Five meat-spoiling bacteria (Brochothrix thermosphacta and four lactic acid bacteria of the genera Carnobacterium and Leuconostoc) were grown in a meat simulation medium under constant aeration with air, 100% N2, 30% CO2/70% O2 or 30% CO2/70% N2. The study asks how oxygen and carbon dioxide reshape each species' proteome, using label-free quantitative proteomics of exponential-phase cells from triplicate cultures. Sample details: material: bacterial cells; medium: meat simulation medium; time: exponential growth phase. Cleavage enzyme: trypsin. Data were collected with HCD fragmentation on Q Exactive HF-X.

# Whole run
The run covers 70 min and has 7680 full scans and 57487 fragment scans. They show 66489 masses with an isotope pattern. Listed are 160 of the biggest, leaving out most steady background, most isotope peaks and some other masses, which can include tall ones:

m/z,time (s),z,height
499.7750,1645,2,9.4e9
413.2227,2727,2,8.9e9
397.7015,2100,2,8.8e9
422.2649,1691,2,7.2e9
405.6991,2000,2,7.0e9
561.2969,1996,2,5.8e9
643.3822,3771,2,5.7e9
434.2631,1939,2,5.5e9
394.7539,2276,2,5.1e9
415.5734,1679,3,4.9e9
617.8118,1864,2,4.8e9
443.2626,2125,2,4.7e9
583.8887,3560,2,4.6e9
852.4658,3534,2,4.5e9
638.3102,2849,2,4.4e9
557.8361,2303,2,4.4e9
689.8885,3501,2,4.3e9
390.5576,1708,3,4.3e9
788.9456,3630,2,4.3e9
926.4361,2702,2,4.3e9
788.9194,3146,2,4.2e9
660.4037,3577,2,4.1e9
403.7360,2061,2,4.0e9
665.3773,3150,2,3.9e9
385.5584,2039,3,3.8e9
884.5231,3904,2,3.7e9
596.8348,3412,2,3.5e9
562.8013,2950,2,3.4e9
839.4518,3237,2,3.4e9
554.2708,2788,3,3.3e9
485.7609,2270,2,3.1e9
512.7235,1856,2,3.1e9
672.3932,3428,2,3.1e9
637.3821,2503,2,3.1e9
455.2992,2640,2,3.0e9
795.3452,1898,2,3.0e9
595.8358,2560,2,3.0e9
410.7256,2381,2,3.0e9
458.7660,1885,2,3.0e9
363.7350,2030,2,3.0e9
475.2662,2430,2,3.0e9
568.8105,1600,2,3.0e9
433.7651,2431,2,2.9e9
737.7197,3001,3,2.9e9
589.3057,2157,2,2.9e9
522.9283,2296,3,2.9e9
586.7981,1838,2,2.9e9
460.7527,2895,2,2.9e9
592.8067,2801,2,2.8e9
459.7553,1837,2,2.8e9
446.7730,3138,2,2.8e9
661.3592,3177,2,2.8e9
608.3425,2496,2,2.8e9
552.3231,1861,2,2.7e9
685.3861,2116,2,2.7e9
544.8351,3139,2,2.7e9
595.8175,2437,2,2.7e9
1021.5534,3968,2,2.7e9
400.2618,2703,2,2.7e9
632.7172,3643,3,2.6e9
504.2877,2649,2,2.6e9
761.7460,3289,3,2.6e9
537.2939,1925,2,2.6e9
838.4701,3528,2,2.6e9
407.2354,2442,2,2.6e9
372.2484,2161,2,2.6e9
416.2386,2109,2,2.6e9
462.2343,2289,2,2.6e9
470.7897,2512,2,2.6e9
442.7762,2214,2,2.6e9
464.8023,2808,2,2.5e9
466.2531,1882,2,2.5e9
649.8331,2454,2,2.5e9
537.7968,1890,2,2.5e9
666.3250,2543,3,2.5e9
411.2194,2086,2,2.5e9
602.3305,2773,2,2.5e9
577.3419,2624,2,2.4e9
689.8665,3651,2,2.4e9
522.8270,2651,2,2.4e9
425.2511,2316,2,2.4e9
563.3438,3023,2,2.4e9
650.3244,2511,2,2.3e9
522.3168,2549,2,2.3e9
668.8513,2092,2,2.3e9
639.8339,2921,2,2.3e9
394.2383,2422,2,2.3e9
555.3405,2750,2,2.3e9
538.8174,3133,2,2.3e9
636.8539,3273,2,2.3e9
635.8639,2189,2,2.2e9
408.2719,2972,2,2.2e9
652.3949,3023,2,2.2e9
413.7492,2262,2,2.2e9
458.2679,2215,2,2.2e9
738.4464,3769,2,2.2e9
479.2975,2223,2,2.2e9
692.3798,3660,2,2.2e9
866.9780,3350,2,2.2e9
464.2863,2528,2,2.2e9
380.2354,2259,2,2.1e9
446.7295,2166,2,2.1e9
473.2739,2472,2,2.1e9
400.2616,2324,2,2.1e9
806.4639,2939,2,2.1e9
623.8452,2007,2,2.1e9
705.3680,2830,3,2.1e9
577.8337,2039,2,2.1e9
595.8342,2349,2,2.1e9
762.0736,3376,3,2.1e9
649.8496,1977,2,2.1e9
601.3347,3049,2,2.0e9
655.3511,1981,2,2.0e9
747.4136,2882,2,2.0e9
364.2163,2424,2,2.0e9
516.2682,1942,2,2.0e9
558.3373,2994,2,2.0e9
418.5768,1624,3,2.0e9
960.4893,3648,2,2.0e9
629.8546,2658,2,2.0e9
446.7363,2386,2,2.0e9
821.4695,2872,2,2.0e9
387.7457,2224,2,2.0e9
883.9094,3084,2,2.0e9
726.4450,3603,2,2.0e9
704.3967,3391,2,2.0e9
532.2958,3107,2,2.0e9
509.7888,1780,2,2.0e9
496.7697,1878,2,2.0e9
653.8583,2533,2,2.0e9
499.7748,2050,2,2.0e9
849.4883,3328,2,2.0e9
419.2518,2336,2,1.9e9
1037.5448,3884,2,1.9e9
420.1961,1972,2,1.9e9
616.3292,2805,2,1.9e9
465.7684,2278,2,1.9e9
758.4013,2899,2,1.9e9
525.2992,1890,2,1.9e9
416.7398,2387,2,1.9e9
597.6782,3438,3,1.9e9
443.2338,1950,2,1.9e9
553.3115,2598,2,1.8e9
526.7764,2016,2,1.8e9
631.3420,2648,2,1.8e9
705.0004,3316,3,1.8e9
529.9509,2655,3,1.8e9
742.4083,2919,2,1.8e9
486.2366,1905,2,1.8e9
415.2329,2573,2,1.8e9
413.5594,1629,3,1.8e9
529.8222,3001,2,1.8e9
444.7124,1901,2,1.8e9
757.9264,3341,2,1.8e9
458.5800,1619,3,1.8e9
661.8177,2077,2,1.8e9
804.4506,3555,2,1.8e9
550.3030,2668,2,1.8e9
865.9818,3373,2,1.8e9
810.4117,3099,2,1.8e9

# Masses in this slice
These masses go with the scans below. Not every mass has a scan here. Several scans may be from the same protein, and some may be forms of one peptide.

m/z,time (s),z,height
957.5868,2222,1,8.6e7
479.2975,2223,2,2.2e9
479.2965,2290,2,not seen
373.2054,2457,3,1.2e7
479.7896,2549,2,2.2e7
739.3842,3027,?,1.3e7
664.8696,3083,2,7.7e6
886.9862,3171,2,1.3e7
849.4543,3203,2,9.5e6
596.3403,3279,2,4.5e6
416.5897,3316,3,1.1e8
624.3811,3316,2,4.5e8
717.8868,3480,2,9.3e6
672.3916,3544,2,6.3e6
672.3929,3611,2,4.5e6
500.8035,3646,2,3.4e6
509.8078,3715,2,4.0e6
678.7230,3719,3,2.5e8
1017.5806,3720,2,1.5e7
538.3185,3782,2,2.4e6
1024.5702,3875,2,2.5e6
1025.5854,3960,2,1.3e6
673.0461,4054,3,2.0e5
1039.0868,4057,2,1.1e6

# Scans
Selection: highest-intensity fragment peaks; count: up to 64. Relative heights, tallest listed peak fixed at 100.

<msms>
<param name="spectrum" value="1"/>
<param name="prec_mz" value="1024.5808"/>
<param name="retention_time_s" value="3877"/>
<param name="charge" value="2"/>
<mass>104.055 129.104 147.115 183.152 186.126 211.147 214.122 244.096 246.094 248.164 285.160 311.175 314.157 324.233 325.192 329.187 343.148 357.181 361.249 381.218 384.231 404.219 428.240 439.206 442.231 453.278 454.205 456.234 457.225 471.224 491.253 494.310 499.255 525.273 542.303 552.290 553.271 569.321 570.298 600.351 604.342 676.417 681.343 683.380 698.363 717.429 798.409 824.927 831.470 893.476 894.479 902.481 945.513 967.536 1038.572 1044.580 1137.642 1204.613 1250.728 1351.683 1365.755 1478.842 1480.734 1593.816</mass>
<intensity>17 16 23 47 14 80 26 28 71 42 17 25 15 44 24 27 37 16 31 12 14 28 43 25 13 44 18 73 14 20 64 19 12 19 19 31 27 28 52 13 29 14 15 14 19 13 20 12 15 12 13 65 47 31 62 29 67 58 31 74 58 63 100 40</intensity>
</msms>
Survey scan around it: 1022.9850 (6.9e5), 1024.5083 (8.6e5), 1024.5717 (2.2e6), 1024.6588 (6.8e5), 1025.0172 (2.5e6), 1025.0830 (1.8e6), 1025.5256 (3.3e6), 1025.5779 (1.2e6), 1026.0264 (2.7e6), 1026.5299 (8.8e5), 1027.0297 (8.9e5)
Hits: no confident match

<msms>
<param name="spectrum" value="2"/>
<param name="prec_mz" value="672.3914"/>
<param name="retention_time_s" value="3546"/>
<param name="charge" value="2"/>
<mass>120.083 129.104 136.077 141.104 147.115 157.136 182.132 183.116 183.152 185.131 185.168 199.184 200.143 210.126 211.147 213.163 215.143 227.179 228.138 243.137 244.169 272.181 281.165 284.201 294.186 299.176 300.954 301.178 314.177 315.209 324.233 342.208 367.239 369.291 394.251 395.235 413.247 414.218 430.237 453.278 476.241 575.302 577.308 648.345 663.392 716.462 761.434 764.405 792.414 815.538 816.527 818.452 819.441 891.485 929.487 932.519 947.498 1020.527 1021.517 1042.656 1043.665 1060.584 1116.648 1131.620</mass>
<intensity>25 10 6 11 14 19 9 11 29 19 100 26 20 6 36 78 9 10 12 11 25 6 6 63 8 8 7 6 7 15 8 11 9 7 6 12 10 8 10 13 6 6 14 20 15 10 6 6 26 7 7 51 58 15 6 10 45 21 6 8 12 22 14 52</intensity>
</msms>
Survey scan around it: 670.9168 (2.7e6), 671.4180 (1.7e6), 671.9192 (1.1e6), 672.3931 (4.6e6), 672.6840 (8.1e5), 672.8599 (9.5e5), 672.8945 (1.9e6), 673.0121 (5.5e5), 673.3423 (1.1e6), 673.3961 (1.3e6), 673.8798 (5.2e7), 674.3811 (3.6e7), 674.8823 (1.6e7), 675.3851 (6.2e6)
Hits:
* LVALEGLAFDAPK | 0.99
Assigned peaks: imm(F) 120.083, y1-H2O 129.104, y1 147.115, int AL-CO 157.136, int AL 185.131, a2 185.168, b2 213.163, int LE-CO 215.143, int LE 243.137, y2 244.169, b3 284.201, int ALE 314.177, y3 315.209, int VALE 413.247, y4 430.237, y5 577.308, y6 648.345, parent-H2O 2+ 663.392, y7 761.434, y8 818.452, y9-H2O 929.487, y9 947.498, y10 1060.584, y11 1131.620

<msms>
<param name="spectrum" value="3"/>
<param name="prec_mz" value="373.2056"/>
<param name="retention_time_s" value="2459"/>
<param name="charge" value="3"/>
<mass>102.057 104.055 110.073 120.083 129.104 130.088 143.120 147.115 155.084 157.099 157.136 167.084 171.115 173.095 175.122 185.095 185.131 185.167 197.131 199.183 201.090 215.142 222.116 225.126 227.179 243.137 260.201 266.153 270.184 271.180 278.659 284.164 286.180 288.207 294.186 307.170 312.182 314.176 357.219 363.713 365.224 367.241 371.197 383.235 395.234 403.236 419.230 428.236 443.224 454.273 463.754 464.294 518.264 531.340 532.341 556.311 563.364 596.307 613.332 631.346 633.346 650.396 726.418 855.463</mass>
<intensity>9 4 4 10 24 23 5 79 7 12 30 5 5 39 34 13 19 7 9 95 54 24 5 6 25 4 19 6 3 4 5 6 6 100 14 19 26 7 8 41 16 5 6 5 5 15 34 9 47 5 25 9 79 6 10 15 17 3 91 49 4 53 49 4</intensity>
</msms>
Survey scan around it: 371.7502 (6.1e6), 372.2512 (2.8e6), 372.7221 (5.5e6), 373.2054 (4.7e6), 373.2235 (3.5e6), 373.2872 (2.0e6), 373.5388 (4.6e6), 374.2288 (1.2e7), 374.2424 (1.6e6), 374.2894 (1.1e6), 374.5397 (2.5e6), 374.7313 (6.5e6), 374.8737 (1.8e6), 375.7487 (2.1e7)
Hits: not identified

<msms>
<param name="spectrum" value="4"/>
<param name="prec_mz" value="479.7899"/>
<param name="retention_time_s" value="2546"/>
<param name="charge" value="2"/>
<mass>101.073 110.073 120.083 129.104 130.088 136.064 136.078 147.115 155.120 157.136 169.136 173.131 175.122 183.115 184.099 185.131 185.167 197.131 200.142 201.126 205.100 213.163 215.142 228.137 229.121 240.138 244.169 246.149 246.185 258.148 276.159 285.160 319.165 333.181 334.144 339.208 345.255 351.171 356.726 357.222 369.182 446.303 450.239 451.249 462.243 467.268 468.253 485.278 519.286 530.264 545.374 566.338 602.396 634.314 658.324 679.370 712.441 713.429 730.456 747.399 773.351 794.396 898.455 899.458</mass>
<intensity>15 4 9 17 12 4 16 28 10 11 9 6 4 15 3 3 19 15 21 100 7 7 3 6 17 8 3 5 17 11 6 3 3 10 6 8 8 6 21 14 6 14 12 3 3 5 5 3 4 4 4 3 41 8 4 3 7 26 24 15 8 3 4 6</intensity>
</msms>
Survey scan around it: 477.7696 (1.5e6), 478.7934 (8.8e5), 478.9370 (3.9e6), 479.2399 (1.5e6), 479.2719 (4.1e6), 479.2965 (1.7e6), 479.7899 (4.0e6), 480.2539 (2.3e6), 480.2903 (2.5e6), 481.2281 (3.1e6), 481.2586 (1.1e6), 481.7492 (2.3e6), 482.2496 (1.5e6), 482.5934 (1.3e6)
Hits:
* N[+0.9840]LQGVTVVK | 0.98
Assigned peaks: imm(Q) 101.073, y1-H2O 129.104, y1-NH3 130.088, y1 147.115, a2 201.126, y4-NH3 2+ 215.142, b2 229.121, int GVT-H2O 240.138, y2 246.185, int GVT 258.148, int QGV 285.160, y3 345.255, y7-H2O 2+ 356.726, y7-NH3 2+ 357.222, y4 446.303, y5 545.374, y6 602.396, y7-H2O 712.441, y7-NH3 713.429, y7 730.456

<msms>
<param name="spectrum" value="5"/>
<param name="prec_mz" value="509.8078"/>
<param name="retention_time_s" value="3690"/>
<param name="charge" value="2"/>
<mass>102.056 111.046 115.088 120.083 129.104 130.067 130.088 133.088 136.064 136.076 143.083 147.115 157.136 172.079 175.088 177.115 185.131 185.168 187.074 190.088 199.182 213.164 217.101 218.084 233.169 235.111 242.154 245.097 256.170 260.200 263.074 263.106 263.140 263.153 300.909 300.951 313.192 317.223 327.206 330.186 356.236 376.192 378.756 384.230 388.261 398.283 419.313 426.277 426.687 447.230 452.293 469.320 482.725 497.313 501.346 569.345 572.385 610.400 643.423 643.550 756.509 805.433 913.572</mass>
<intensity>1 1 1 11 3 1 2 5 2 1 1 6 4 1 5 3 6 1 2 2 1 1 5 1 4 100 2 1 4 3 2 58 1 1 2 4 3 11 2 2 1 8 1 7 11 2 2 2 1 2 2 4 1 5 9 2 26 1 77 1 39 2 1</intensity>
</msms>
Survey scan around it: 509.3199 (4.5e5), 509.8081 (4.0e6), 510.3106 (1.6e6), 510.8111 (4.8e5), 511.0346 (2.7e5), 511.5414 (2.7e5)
Hits:
* DFIAALAGLK | 0.99
Assigned peaks: int AA-CO 115.088, imm(F) 120.083, y1-H2O 129.104, y1-NH3 130.088, int AA 143.083, y1 147.115, int IA-CO 157.136, int IA 185.131, a2 235.111, int LAG 242.154, b2-H2O 245.097, int IAA 256.170, y2 260.200, b2 263.106, int ALAG 313.192, y3 317.223, int AALA 327.206, b3 376.192, y8 2+ 378.756, y4 388.261, b4 447.230, y9 2+ 452.293, y5 501.346, y6 572.385, y7 643.423, y8 756.509

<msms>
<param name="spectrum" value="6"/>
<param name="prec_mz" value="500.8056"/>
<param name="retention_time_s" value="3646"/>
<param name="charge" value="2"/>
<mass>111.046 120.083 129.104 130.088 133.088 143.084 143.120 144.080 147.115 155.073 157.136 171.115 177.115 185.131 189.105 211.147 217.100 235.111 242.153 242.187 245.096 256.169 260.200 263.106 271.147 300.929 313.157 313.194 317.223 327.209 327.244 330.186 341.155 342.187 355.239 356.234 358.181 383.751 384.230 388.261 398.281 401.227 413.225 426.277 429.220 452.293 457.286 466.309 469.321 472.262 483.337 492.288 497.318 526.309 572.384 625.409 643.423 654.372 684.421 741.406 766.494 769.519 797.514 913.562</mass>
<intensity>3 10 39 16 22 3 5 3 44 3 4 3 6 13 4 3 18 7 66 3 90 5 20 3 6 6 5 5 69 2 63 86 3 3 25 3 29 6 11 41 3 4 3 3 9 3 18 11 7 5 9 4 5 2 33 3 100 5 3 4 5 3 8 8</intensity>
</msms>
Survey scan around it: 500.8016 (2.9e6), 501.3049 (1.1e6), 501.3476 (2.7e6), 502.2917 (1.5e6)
Against scan 5, the neutral mass is about 18.00 Da lighter. The peaks in common include scan 5's y1, y2, y3, y4, y6, y7 and y9 2+. Moved by the same mass: scan 5's b2 to 245.096, b3 to 358.181, b4 to 429.220.
Hits:
* D[-18.0106]FIAALAGLK | 0.90
Assigned peaks: imm(F) 120.083, y1-H2O 129.104, y1-NH3 130.088, int AA 143.084, int GL-CO 143.120, y1 147.115, int IA-CO 157.136, int GL 171.115, int IA 185.131, a2 217.100, int LAG 242.153, y2-H2O 242.187, b2 245.096, int IAA 256.169, y2 260.200, int ALAG 313.194, y3 317.223, int AALA 327.209, a3 330.186, int LAGL 355.239, b3 358.181, y4 388.261, a4 401.227, b4 429.220, y9 2+ 452.293, parent-NH3 2+ 492.288, y6 572.384, y7 643.423, b8 741.406

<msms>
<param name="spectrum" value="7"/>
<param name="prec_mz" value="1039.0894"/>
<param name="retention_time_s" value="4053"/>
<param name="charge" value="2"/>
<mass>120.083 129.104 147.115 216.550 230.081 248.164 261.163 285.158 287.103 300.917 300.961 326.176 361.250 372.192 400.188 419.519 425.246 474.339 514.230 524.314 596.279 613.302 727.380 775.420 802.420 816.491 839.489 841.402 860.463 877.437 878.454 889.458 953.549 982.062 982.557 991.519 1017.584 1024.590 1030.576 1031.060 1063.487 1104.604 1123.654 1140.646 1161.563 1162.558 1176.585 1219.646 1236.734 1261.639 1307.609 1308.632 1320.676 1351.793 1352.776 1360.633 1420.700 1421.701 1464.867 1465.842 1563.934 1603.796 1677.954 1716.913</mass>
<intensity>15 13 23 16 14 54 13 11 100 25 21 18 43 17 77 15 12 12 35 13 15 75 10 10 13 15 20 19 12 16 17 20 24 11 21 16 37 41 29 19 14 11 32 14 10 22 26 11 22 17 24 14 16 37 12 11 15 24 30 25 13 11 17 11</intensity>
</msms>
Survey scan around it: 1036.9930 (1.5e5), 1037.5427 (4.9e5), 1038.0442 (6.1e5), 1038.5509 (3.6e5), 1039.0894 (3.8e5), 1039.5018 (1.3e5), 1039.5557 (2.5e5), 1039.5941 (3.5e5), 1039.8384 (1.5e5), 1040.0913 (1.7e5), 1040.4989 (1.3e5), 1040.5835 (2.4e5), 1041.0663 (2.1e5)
Hits:
* [+43.0058]-ADGINVLDIVAHDNLIITK | 0.90
Assigned peaks: y1-H2O 129.104, y1 147.115, b2 230.081, y2 248.164, int GIN 285.158, b3 287.103, y3 361.250, a4 372.192, b4 400.188, y4 474.339, b5 514.230, b6-NH3 596.279, b6 613.302, b15 2+ 802.420, y7 816.491, y15 2+ 839.489, b8 841.402, y8 953.549, y18 2+ 982.062, y18 2+ isotope 982.557, y9 1024.590, parent-NH3 2+ 1030.576, y10 1123.654, y11 1236.734, y12 1351.793, y13 1464.867, y14 1563.934, y15 1677.954, b16 1716.913

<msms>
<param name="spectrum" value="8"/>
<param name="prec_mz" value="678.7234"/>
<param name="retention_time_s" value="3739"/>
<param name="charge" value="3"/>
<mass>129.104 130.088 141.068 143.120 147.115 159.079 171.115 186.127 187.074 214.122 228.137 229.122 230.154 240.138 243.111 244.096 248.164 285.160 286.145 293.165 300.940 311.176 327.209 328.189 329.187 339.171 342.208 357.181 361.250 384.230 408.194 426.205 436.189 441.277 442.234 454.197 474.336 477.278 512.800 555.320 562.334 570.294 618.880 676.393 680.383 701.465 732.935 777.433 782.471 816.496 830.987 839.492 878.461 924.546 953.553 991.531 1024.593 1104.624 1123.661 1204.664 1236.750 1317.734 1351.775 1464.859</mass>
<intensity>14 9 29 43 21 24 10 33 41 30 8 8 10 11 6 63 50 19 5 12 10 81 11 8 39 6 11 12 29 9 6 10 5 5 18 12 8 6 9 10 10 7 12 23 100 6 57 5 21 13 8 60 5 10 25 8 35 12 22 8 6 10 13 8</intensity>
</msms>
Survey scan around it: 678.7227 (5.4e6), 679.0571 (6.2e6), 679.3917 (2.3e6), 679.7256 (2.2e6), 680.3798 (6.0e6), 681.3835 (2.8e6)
Compared with scan 7, this peptide measures about 43.02 Da lighter. Recurring here: that scan's y7, y8, y9, y10, y11, y12, y13 and y15 2+. Moved by the same mass: scan 7's b4 to 357.181, b6 to 570.294.
Hits:
* ADGINVLDIVAHDNLIITK | 0.99
Assigned peaks: y1-H2O 129.104, y1-NH3 130.088, int GI-CO 143.120, y1 147.115, a2 159.079, int GI 171.115, int NV-CO 186.127, b2 187.074, int NV 214.122, int IN 228.137, int LD 229.122, y2-H2O 230.154, b3 244.096, y2 248.164, int GIN 285.160, int DGI 286.145, int INV 327.209, int VLD 328.189, a4 329.187, b4-H2O 339.171, int LDI 342.208, b4 357.181, y3 361.250, int GINV 384.230, int VLDI 441.277, int NVLD 442.234, b5-NH3 454.197, y4 474.336, y8 2+ 477.278, y9 2+ 512.800, y10 2+ 562.334, b6 570.294, y11 2+ 618.880, y12 2+ 676.393, y6 701.465, y13 2+ 732.935, y14 2+ 782.471, y7 816.496, y15 2+ 839.492, y17 2+ 924.546, y8 953.553, y9 1024.593, y10 1123.661, y11 1236.750, y12 1351.775, y13 1464.859

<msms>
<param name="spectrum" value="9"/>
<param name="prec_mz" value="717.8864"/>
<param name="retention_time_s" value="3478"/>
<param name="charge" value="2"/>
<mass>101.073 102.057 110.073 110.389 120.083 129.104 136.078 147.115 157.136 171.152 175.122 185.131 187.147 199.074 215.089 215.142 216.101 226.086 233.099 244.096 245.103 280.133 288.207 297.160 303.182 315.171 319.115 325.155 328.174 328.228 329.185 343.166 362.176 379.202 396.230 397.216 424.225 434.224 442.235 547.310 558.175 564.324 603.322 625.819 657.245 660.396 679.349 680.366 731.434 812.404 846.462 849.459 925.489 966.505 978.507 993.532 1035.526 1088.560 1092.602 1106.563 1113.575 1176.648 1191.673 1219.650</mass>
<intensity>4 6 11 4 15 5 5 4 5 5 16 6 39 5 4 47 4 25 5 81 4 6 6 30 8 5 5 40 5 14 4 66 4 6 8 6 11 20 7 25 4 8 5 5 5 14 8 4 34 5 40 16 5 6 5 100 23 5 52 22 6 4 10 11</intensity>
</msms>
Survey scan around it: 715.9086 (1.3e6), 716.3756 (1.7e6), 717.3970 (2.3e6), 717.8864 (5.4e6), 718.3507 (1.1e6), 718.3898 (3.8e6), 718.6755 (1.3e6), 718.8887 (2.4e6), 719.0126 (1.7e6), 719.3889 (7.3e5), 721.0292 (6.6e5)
Hits:
* ENVVFDAIIMQR | 0.99
Assigned peaks: imm(Q) 101.073, a1 102.057, imm(F) 120.083, int AI-CO 157.136, y1 175.122, int AI 185.131, a2 216.101, b2-H2O 226.086, b2 244.096, y2 303.182, a3 315.171, b3-H2O 325.155, b3 343.166, int VFD 362.176, b4-H2O 424.225, y3 434.224, b4 442.235, y4 547.310, y5 660.396, y6 731.434, y7 846.462, y8 993.532, y9 1092.602, y10 1191.673

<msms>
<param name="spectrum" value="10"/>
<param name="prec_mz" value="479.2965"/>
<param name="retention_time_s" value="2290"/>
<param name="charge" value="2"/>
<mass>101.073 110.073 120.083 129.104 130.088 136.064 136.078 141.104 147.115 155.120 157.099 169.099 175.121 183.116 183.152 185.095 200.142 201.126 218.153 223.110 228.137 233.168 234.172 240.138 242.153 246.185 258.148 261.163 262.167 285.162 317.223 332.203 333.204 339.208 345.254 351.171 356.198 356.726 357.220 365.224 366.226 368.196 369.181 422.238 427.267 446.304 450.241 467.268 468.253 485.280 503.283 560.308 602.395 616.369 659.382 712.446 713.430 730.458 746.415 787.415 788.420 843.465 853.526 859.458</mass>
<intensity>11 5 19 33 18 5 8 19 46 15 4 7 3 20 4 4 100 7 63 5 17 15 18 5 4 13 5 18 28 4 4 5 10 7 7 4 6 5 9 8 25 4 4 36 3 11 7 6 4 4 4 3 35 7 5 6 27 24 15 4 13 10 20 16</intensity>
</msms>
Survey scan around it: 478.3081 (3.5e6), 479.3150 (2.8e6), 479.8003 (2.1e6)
Compared with scan 4, the neutral mass is about 0.99 Da lighter. Shared peaks include scan 4's y1, y2, y3, y4, y6 and y7. Shifted by that mass: scan 4's b2 to 228.137.
Hits:
* NLQGVTVVK | 0.99
Assigned peaks: imm(Q) 101.073, y1-H2O 129.104, y1-NH3 130.088, y1 147.115, a2 200.142, b2 228.137, int GVT-H2O 240.138, y2 246.185, int GVT 258.148, int QGV 285.162, y3 345.254, b3 356.198, y7-H2O 2+ 356.726, y7-NH3 2+ 357.220, y4 446.304, y6 602.395, y7-H2O 712.446, y7-NH3 713.430, y7 730.458
Probably mixed in: IPSVQDAVK, charge 2, m/z 478.78; its peaks: y3 317.223, y5 560.308, y6 659.382, y7 746.415, y8 843.465

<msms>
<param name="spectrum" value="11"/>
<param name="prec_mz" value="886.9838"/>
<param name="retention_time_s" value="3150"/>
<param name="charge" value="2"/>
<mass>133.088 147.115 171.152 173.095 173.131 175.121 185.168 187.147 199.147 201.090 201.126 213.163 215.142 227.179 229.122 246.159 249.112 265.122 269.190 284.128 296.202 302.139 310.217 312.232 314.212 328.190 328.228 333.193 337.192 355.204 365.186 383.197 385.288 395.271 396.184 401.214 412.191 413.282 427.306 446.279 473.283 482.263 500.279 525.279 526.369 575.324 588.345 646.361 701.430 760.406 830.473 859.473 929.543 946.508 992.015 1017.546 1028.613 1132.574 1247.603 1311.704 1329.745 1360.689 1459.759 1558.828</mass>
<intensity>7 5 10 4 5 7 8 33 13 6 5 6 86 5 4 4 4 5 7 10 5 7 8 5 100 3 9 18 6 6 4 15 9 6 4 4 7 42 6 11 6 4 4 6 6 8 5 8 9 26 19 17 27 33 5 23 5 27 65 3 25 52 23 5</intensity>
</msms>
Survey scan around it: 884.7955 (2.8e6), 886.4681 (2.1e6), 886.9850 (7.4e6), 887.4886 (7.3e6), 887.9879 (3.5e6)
Hits:
* TLVVIDDASVNAEISAR | 0.99
Assigned peaks: int VV-CO 171.152, int AE-CO 173.095, int IS-CO 173.131, y1 175.121, int LV-CO 185.168, a2 187.147, int VV 199.147, int AE 201.090, int IS 201.126, int LV 213.163, b2 215.142, int ID 229.122, y2 246.159, b3-H2O 296.202, int LVV 312.232, b3 314.212, int VID 328.190, y3 333.193, a4 385.288, b4-H2O 395.271, b4 413.282, y4 446.279, b5 526.369, y5 575.324, y6 646.361, y7 760.406, y8 859.473, y9 946.508, y10 1017.546, y11 1132.574, y12 1247.603, y13 1360.689, y14 1459.759, y15 1558.828

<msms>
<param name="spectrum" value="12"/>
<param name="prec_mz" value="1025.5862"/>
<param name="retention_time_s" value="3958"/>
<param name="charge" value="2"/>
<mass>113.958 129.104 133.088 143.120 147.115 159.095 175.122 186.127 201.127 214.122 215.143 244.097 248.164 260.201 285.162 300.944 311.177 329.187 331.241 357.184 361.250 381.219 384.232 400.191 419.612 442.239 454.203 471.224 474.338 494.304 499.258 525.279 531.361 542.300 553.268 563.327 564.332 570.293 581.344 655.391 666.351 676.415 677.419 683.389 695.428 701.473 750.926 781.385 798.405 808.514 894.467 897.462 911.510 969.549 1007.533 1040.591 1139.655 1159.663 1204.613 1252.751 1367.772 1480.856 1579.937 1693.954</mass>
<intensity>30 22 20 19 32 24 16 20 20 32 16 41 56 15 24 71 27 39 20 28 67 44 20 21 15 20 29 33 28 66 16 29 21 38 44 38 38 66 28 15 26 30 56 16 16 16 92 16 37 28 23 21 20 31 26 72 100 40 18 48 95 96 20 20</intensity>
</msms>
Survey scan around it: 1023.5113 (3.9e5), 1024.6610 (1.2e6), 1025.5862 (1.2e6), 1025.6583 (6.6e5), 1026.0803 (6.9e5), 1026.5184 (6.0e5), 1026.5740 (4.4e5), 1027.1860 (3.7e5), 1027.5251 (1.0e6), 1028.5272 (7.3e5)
Hits:
* ADGINVLDIVAH[+15.9949]DNLIITK | 0.40
* anything else | 0.60
Assigned peaks: y1-H2O 129.104, y1 147.115, int NV-CO 186.127, int NV 214.122, int IT 215.143, b3 244.097, y2 248.164, int GIN 285.162, a4 329.187, b4 357.184, y3 361.250, int GINV 384.232, int DGIN 400.191, int NVLD 442.239, b5-NH3 454.203, b5 471.224, y4 474.338, a6 542.300, b6-NH3 553.268, b6 570.293, a7 655.391, b7-NH3 666.351, b7 683.389, y6 701.473, b8-NH3 781.385, b8 798.405, b9-NH3 894.467, b9 911.510, y8 969.549, y9 1040.591, y10 1139.655, y11 1252.751, y12 1367.772, y13 1480.856, y14 1579.937, y15 1693.954

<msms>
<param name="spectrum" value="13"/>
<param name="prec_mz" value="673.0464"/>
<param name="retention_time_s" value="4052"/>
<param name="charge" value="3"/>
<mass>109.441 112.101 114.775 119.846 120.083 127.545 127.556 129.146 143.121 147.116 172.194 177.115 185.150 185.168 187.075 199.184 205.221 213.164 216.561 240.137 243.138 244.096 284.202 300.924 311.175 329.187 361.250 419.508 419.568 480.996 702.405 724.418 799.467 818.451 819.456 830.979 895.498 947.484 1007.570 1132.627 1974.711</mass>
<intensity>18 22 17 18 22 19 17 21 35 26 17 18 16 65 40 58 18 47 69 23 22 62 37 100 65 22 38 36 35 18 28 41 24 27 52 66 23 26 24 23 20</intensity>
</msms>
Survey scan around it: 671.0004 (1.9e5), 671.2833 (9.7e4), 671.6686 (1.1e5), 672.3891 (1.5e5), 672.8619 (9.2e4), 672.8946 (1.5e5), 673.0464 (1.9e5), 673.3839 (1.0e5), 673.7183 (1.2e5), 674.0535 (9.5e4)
Hits:
* ADGINVLDIVAHDN[-17.0265]LIITK | 0.35
* anything else | 0.65
Assigned peaks: y1 147.116, b2 187.075, b3 244.096, int IVA 284.202, y3 361.250, y13 2+ 724.418, y7 799.467, y15 2+ 830.979, y9 1007.570

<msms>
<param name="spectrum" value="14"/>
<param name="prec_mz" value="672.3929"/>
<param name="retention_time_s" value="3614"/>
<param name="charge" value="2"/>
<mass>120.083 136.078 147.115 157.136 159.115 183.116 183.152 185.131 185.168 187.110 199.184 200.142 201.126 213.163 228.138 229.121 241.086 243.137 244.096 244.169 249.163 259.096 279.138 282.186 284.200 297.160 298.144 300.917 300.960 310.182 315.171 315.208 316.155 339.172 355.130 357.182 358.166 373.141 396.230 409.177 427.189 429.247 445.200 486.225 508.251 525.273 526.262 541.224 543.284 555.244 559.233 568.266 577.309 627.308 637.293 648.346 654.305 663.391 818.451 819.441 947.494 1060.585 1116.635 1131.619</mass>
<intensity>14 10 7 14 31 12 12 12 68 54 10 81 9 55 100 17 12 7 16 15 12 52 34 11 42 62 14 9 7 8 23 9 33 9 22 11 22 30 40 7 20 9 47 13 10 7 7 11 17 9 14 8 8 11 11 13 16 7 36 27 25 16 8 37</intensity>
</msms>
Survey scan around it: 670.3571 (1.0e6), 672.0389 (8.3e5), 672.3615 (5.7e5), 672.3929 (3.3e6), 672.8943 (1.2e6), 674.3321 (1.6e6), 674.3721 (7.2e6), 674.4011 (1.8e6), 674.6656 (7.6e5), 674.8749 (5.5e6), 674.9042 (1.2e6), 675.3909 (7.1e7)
Same precursor as scan 2. The peaks in common include that scan's y2, y3, y5, y6, y8, y9, y10 and y11.
Hits:
* LVALEGLAFDAPK | 0.99
Assigned peaks: imm(F) 120.083, y1 147.115, a2 185.168, b2 213.163, y2 244.169, b3 284.200, y3 315.208, y5 577.309, y6 648.346, parent-H2O 2+ 663.391, y8 818.451, y9 947.494, y10 1060.585, y11 1131.619

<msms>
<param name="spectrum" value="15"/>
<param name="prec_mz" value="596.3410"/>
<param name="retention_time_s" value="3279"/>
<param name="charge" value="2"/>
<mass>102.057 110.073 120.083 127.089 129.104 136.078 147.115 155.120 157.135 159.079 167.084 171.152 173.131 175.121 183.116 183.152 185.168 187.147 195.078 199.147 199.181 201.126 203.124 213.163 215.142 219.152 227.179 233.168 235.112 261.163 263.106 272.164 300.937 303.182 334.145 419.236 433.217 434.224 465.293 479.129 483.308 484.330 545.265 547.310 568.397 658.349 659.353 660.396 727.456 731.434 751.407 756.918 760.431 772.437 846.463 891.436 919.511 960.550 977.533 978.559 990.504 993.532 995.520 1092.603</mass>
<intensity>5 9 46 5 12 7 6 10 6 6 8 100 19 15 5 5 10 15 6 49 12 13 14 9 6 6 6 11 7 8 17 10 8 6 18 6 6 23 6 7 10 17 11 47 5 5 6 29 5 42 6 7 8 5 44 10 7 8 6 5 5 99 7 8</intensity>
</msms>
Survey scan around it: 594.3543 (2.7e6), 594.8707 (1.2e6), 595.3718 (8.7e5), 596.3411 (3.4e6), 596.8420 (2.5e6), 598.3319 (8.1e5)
Compared with scan 9, the neutral mass is about 243.09 Da lighter. Recurring here: scan 9's y2, y3, y4, y5, y6, y7, y8 and y9. Shifted by that mass: scan 9's b4 to 199.147 (b2 here).
Hits:
* VVFDAIIMQR | 0.99
Assigned peaks: imm(F) 120.083, a2 171.152, y1 175.121, b2 199.147, int II 227.179, int FD-CO 235.112, int FD 263.106, y2 303.182, int FDA 334.145, int VFDA 433.217, y3 434.224, y4 547.310, y5 660.396, y6 731.434, y7 846.463, y8 993.532, y9 1092.603

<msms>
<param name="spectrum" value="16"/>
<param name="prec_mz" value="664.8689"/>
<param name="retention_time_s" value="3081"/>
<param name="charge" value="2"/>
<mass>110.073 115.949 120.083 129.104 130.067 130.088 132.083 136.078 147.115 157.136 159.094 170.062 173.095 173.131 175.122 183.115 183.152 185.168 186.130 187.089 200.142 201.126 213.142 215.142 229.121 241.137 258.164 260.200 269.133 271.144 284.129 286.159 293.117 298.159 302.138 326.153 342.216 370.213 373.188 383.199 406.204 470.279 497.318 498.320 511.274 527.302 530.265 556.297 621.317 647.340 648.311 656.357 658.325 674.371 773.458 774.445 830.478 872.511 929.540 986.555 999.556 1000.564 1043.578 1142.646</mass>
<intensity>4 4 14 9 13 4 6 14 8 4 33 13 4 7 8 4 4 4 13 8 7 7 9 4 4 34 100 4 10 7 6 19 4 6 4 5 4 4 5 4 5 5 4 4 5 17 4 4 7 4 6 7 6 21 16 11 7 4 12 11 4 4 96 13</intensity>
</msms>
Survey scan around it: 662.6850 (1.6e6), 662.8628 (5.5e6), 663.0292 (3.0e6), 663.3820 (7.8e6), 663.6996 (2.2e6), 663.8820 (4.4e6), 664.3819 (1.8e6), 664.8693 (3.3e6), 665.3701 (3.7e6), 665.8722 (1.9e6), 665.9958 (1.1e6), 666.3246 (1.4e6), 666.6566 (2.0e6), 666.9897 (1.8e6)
Hits:
* WVGGGVVFGPTPR | 0.99
Assigned peaks: imm(F) 120.083, imm(W) 159.094, y1 175.122, a2 258.164, int VGGG 271.144, b2 286.159, y4 470.279, y5 527.302, b6 556.297, parent-NH3 2+ 656.357, y6 674.371, y8 872.511, y9 929.540, y10 986.555, y11 1043.578, y12 1142.646

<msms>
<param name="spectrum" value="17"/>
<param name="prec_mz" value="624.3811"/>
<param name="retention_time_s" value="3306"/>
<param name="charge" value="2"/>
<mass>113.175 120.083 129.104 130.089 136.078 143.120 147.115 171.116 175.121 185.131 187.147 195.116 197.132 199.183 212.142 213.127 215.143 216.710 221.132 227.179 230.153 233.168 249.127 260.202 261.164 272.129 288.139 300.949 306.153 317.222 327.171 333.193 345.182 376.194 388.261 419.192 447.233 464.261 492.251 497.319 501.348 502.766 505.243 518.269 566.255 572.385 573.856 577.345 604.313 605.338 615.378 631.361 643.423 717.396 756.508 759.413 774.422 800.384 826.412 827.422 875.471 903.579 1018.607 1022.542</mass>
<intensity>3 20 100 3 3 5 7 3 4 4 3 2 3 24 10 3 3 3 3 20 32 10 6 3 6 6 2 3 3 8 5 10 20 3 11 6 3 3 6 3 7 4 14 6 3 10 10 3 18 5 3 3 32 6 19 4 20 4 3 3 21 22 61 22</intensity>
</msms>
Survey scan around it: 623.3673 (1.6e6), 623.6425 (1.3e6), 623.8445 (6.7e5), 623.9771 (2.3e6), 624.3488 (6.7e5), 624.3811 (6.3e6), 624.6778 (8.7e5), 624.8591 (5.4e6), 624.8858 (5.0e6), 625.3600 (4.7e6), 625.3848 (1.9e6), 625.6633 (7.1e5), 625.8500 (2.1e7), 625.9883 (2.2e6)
Relative to scan 5, this peptide measures about 229.15 Da heavier. Shared peaks include that scan's y1, y2, y3, y4, y5, y6, y7 and y8. Shifted by that mass: that scan's b2 to 492.251 (b4 here), b3 to 605.338 (b5 here).
Hits:
* TKDFIAALAGLK | 0.99
Assigned peaks: imm(F) 120.083, y1-H2O 129.104, y1-NH3 130.089, int GL-CO 143.120, y1 147.115, int GL 171.116, int IA 185.131, b2-H2O 212.142, b2-NH3 213.127, b2 230.153, int FI-CO 233.168, y2 260.202, int FI 261.164, y3 317.222, b3-H2O 327.171, b3 345.182, int DFI 376.194, y4 388.261, int DFIA 447.233, b4 492.251, y5 501.348, y6 572.385, y11 2+ 573.856, a5 577.345, b5 605.338, parent-H2O 2+ 615.378, y7 643.423, y8 756.508, y9 903.579, y10 1018.607

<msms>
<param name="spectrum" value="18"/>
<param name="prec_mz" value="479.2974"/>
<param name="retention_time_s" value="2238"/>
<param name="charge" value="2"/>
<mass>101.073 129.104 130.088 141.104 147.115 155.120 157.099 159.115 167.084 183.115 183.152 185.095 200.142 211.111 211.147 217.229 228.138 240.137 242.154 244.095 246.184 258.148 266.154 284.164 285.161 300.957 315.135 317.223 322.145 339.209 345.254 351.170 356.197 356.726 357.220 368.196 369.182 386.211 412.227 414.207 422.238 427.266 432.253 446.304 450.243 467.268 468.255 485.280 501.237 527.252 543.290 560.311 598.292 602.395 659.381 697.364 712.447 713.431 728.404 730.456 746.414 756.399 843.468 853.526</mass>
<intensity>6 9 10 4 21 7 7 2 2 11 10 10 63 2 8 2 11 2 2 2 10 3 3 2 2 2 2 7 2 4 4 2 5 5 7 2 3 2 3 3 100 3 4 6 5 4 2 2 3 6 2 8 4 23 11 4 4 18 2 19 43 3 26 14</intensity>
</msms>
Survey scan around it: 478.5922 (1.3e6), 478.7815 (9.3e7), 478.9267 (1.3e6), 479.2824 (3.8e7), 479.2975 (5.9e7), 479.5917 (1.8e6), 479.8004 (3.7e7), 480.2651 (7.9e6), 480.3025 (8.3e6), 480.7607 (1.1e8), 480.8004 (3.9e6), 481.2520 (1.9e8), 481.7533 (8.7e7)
Same precursor as scan 10. Recurring here: scan 10's b2, b3, y1, y2, y3, y4, y6 and y7.
Hits:
* NLQGVTVVK | 0.99
Assigned peaks: imm(Q) 101.073, y1-H2O 129.104, y1-NH3 130.088, y1 147.115, a2 200.142, b2-NH3 211.111, b2 228.138, int GVT-H2O 240.137, y2 246.184, int GVT 258.148, int QGV 285.161, y3 345.254, b3 356.197, y7-H2O 2+ 356.726, y7-NH3 2+ 357.220, int QGVT 386.211, y4 446.304, y6 602.395, y7-H2O 712.447, y7-NH3 713.431, y7 730.456
Probably mixed in: IPSVQDAVK, charge 2, m/z 478.78; its peaks: b2 211.147, y3 317.223, y4 432.253, y5 560.311, y6 659.381, y7 746.414, y8 843.468

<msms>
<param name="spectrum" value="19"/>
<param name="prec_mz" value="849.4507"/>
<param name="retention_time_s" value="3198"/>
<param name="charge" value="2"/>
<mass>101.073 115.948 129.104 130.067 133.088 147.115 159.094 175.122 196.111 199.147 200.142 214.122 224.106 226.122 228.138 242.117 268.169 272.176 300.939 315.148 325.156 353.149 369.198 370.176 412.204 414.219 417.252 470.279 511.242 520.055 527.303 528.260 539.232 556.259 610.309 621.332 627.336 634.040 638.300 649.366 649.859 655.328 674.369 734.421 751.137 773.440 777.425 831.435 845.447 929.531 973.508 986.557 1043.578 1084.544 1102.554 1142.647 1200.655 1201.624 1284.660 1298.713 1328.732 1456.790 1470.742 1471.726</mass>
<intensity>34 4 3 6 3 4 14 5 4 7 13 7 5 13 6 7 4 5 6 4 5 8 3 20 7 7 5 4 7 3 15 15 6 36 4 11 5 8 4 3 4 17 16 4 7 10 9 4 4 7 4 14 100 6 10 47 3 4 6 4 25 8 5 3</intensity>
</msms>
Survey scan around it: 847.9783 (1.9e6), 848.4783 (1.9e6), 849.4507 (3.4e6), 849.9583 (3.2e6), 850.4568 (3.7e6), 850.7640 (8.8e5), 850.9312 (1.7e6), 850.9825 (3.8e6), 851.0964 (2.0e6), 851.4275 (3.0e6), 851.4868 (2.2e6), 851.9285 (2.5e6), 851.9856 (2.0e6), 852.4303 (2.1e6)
Compared with scan 16, this peptide measures about 369.16 Da heavier. Shared peaks include that scan's y1, y4, y5, y6, y9, y10, y11 and y12. Moved by the same mass: that scan's b2 to 655.328 (b5 here).
Hits:
* [+57.0215]-SPQWVGGGVVFGPTPR | 0.85
* anything else | 0.15
Assigned peaks: imm(Q) 101.073, imm(W) 159.094, y1 175.122, int VV 199.147, a2 214.122, b2-H2O 224.106, int PQ 226.122, b2 242.117, y2 272.176, int QW 315.148, b3-NH3 353.149, b3 370.176, int PQW 412.204, int QWV 414.219, y4 470.279, y5 527.303, a4 528.260, b4-NH3 539.232, b4 556.259, a5 627.336, b5-NH3 638.300, b5 655.328, y6 674.369, y7 773.440, y15 2+ 777.425, y9 929.531, y10 986.557, y11 1043.578, y12 1142.647, y13 1328.732, y14 1456.790

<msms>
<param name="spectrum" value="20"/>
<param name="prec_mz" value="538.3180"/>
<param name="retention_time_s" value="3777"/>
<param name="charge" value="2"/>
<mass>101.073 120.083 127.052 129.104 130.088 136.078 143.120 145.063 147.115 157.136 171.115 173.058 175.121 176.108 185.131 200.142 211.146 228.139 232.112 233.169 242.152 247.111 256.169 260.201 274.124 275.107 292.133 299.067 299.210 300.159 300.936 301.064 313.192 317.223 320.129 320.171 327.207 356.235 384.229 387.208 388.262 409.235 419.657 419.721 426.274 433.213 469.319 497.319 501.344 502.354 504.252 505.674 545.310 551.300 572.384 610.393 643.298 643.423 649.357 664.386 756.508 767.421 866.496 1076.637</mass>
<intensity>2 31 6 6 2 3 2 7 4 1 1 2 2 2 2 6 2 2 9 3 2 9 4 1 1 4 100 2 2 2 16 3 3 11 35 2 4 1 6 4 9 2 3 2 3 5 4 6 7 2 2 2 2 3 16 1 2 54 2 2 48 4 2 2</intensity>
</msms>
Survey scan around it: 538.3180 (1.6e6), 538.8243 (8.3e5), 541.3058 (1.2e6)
Compared with scan 5, the neutral mass is about 57.02 Da heavier. Shared peaks include that scan's y1, y2, y3, y4, y5, y6, y7 and y8. Shifted by that mass: scan 5's b2 to 320.129, b3 to 433.213, b4 to 504.252.
Hits:
* [+57.0215]-DFIAALAGLK | 0.90
Assigned peaks: imm(F) 120.083, y1-H2O 129.104, y1-NH3 130.088, int GL-CO 143.120, a1 145.063, y1 147.115, int IA-CO 157.136, int GL 171.115, b1 173.058, int IA 185.131, int LAG 242.152, int IAA 256.169, y2 260.201, a2 292.133, y3-H2O 299.210, int ALAG 313.192, y3 317.223, b2 320.129, int AALA 327.207, y4 388.262, b3 433.213, y5 501.344, b4 504.252, y6 572.384, y7 643.423, y8 756.508

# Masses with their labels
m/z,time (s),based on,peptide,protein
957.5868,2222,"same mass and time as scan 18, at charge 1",NLQGVTVVK,rplD
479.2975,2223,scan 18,NLQGVTVVK,rplD
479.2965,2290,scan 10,NLQGVTVVK,rplD
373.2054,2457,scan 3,no label,-
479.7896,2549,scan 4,N[+0.9840]LQGVTVVK,rplD
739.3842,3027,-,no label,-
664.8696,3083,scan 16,WVGGGVVFGPTPR,rplD
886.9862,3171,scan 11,TLVVIDDASVNAEISAR,rplD
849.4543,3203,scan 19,[+57.0215]-SPQWVGGGVVFGPTPR,rplD
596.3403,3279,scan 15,VVFDAIIMQR,rplD
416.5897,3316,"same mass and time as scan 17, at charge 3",TKDFIAALAGLK,rplD
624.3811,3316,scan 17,TKDFIAALAGLK,rplD
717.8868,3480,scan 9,ENVVFDAIIMQR,rplD
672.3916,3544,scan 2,LVALEGLAFDAPK,rplD
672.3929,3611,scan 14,LVALEGLAFDAPK,rplD
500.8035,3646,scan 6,D[-18.0106]FIAALAGLK,rplD
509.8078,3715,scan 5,DFIAALAGLK,rplD
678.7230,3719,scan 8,ADGINVLDIVAHDNLIITK,rplD
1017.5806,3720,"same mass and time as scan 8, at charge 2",ADGINVLDIVAHDNLIITK,rplD
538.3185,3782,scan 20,[+57.0215]-DFIAALAGLK,rplD
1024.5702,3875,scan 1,no label,-
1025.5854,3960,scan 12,ADGINVLDIVAH[+15.9949]DNLIITK (only a guess),"rplD, if the peptide is right"
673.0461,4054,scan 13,ADGINVLDIVAHDN[-17.0265]LIITK (only a guess),"rplD, if the peptide is right"
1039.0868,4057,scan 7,[+43.0058]-ADGINVLDIVAHDNLIITK,rplD

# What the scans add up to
- Scans 2, 4, 5, 6, 7, 8, 9, 10, 11, 14, 15, 16, 17, 18, 19 and 20: 10 peptides of Large ribosomal subunit protein uL4 (rplD, A0A1D2KCZ3). These scans cover residues 30-41, 80-95, 123-147 and 152-196 of its 207 residues. Scans 12 and 13 may belong here too.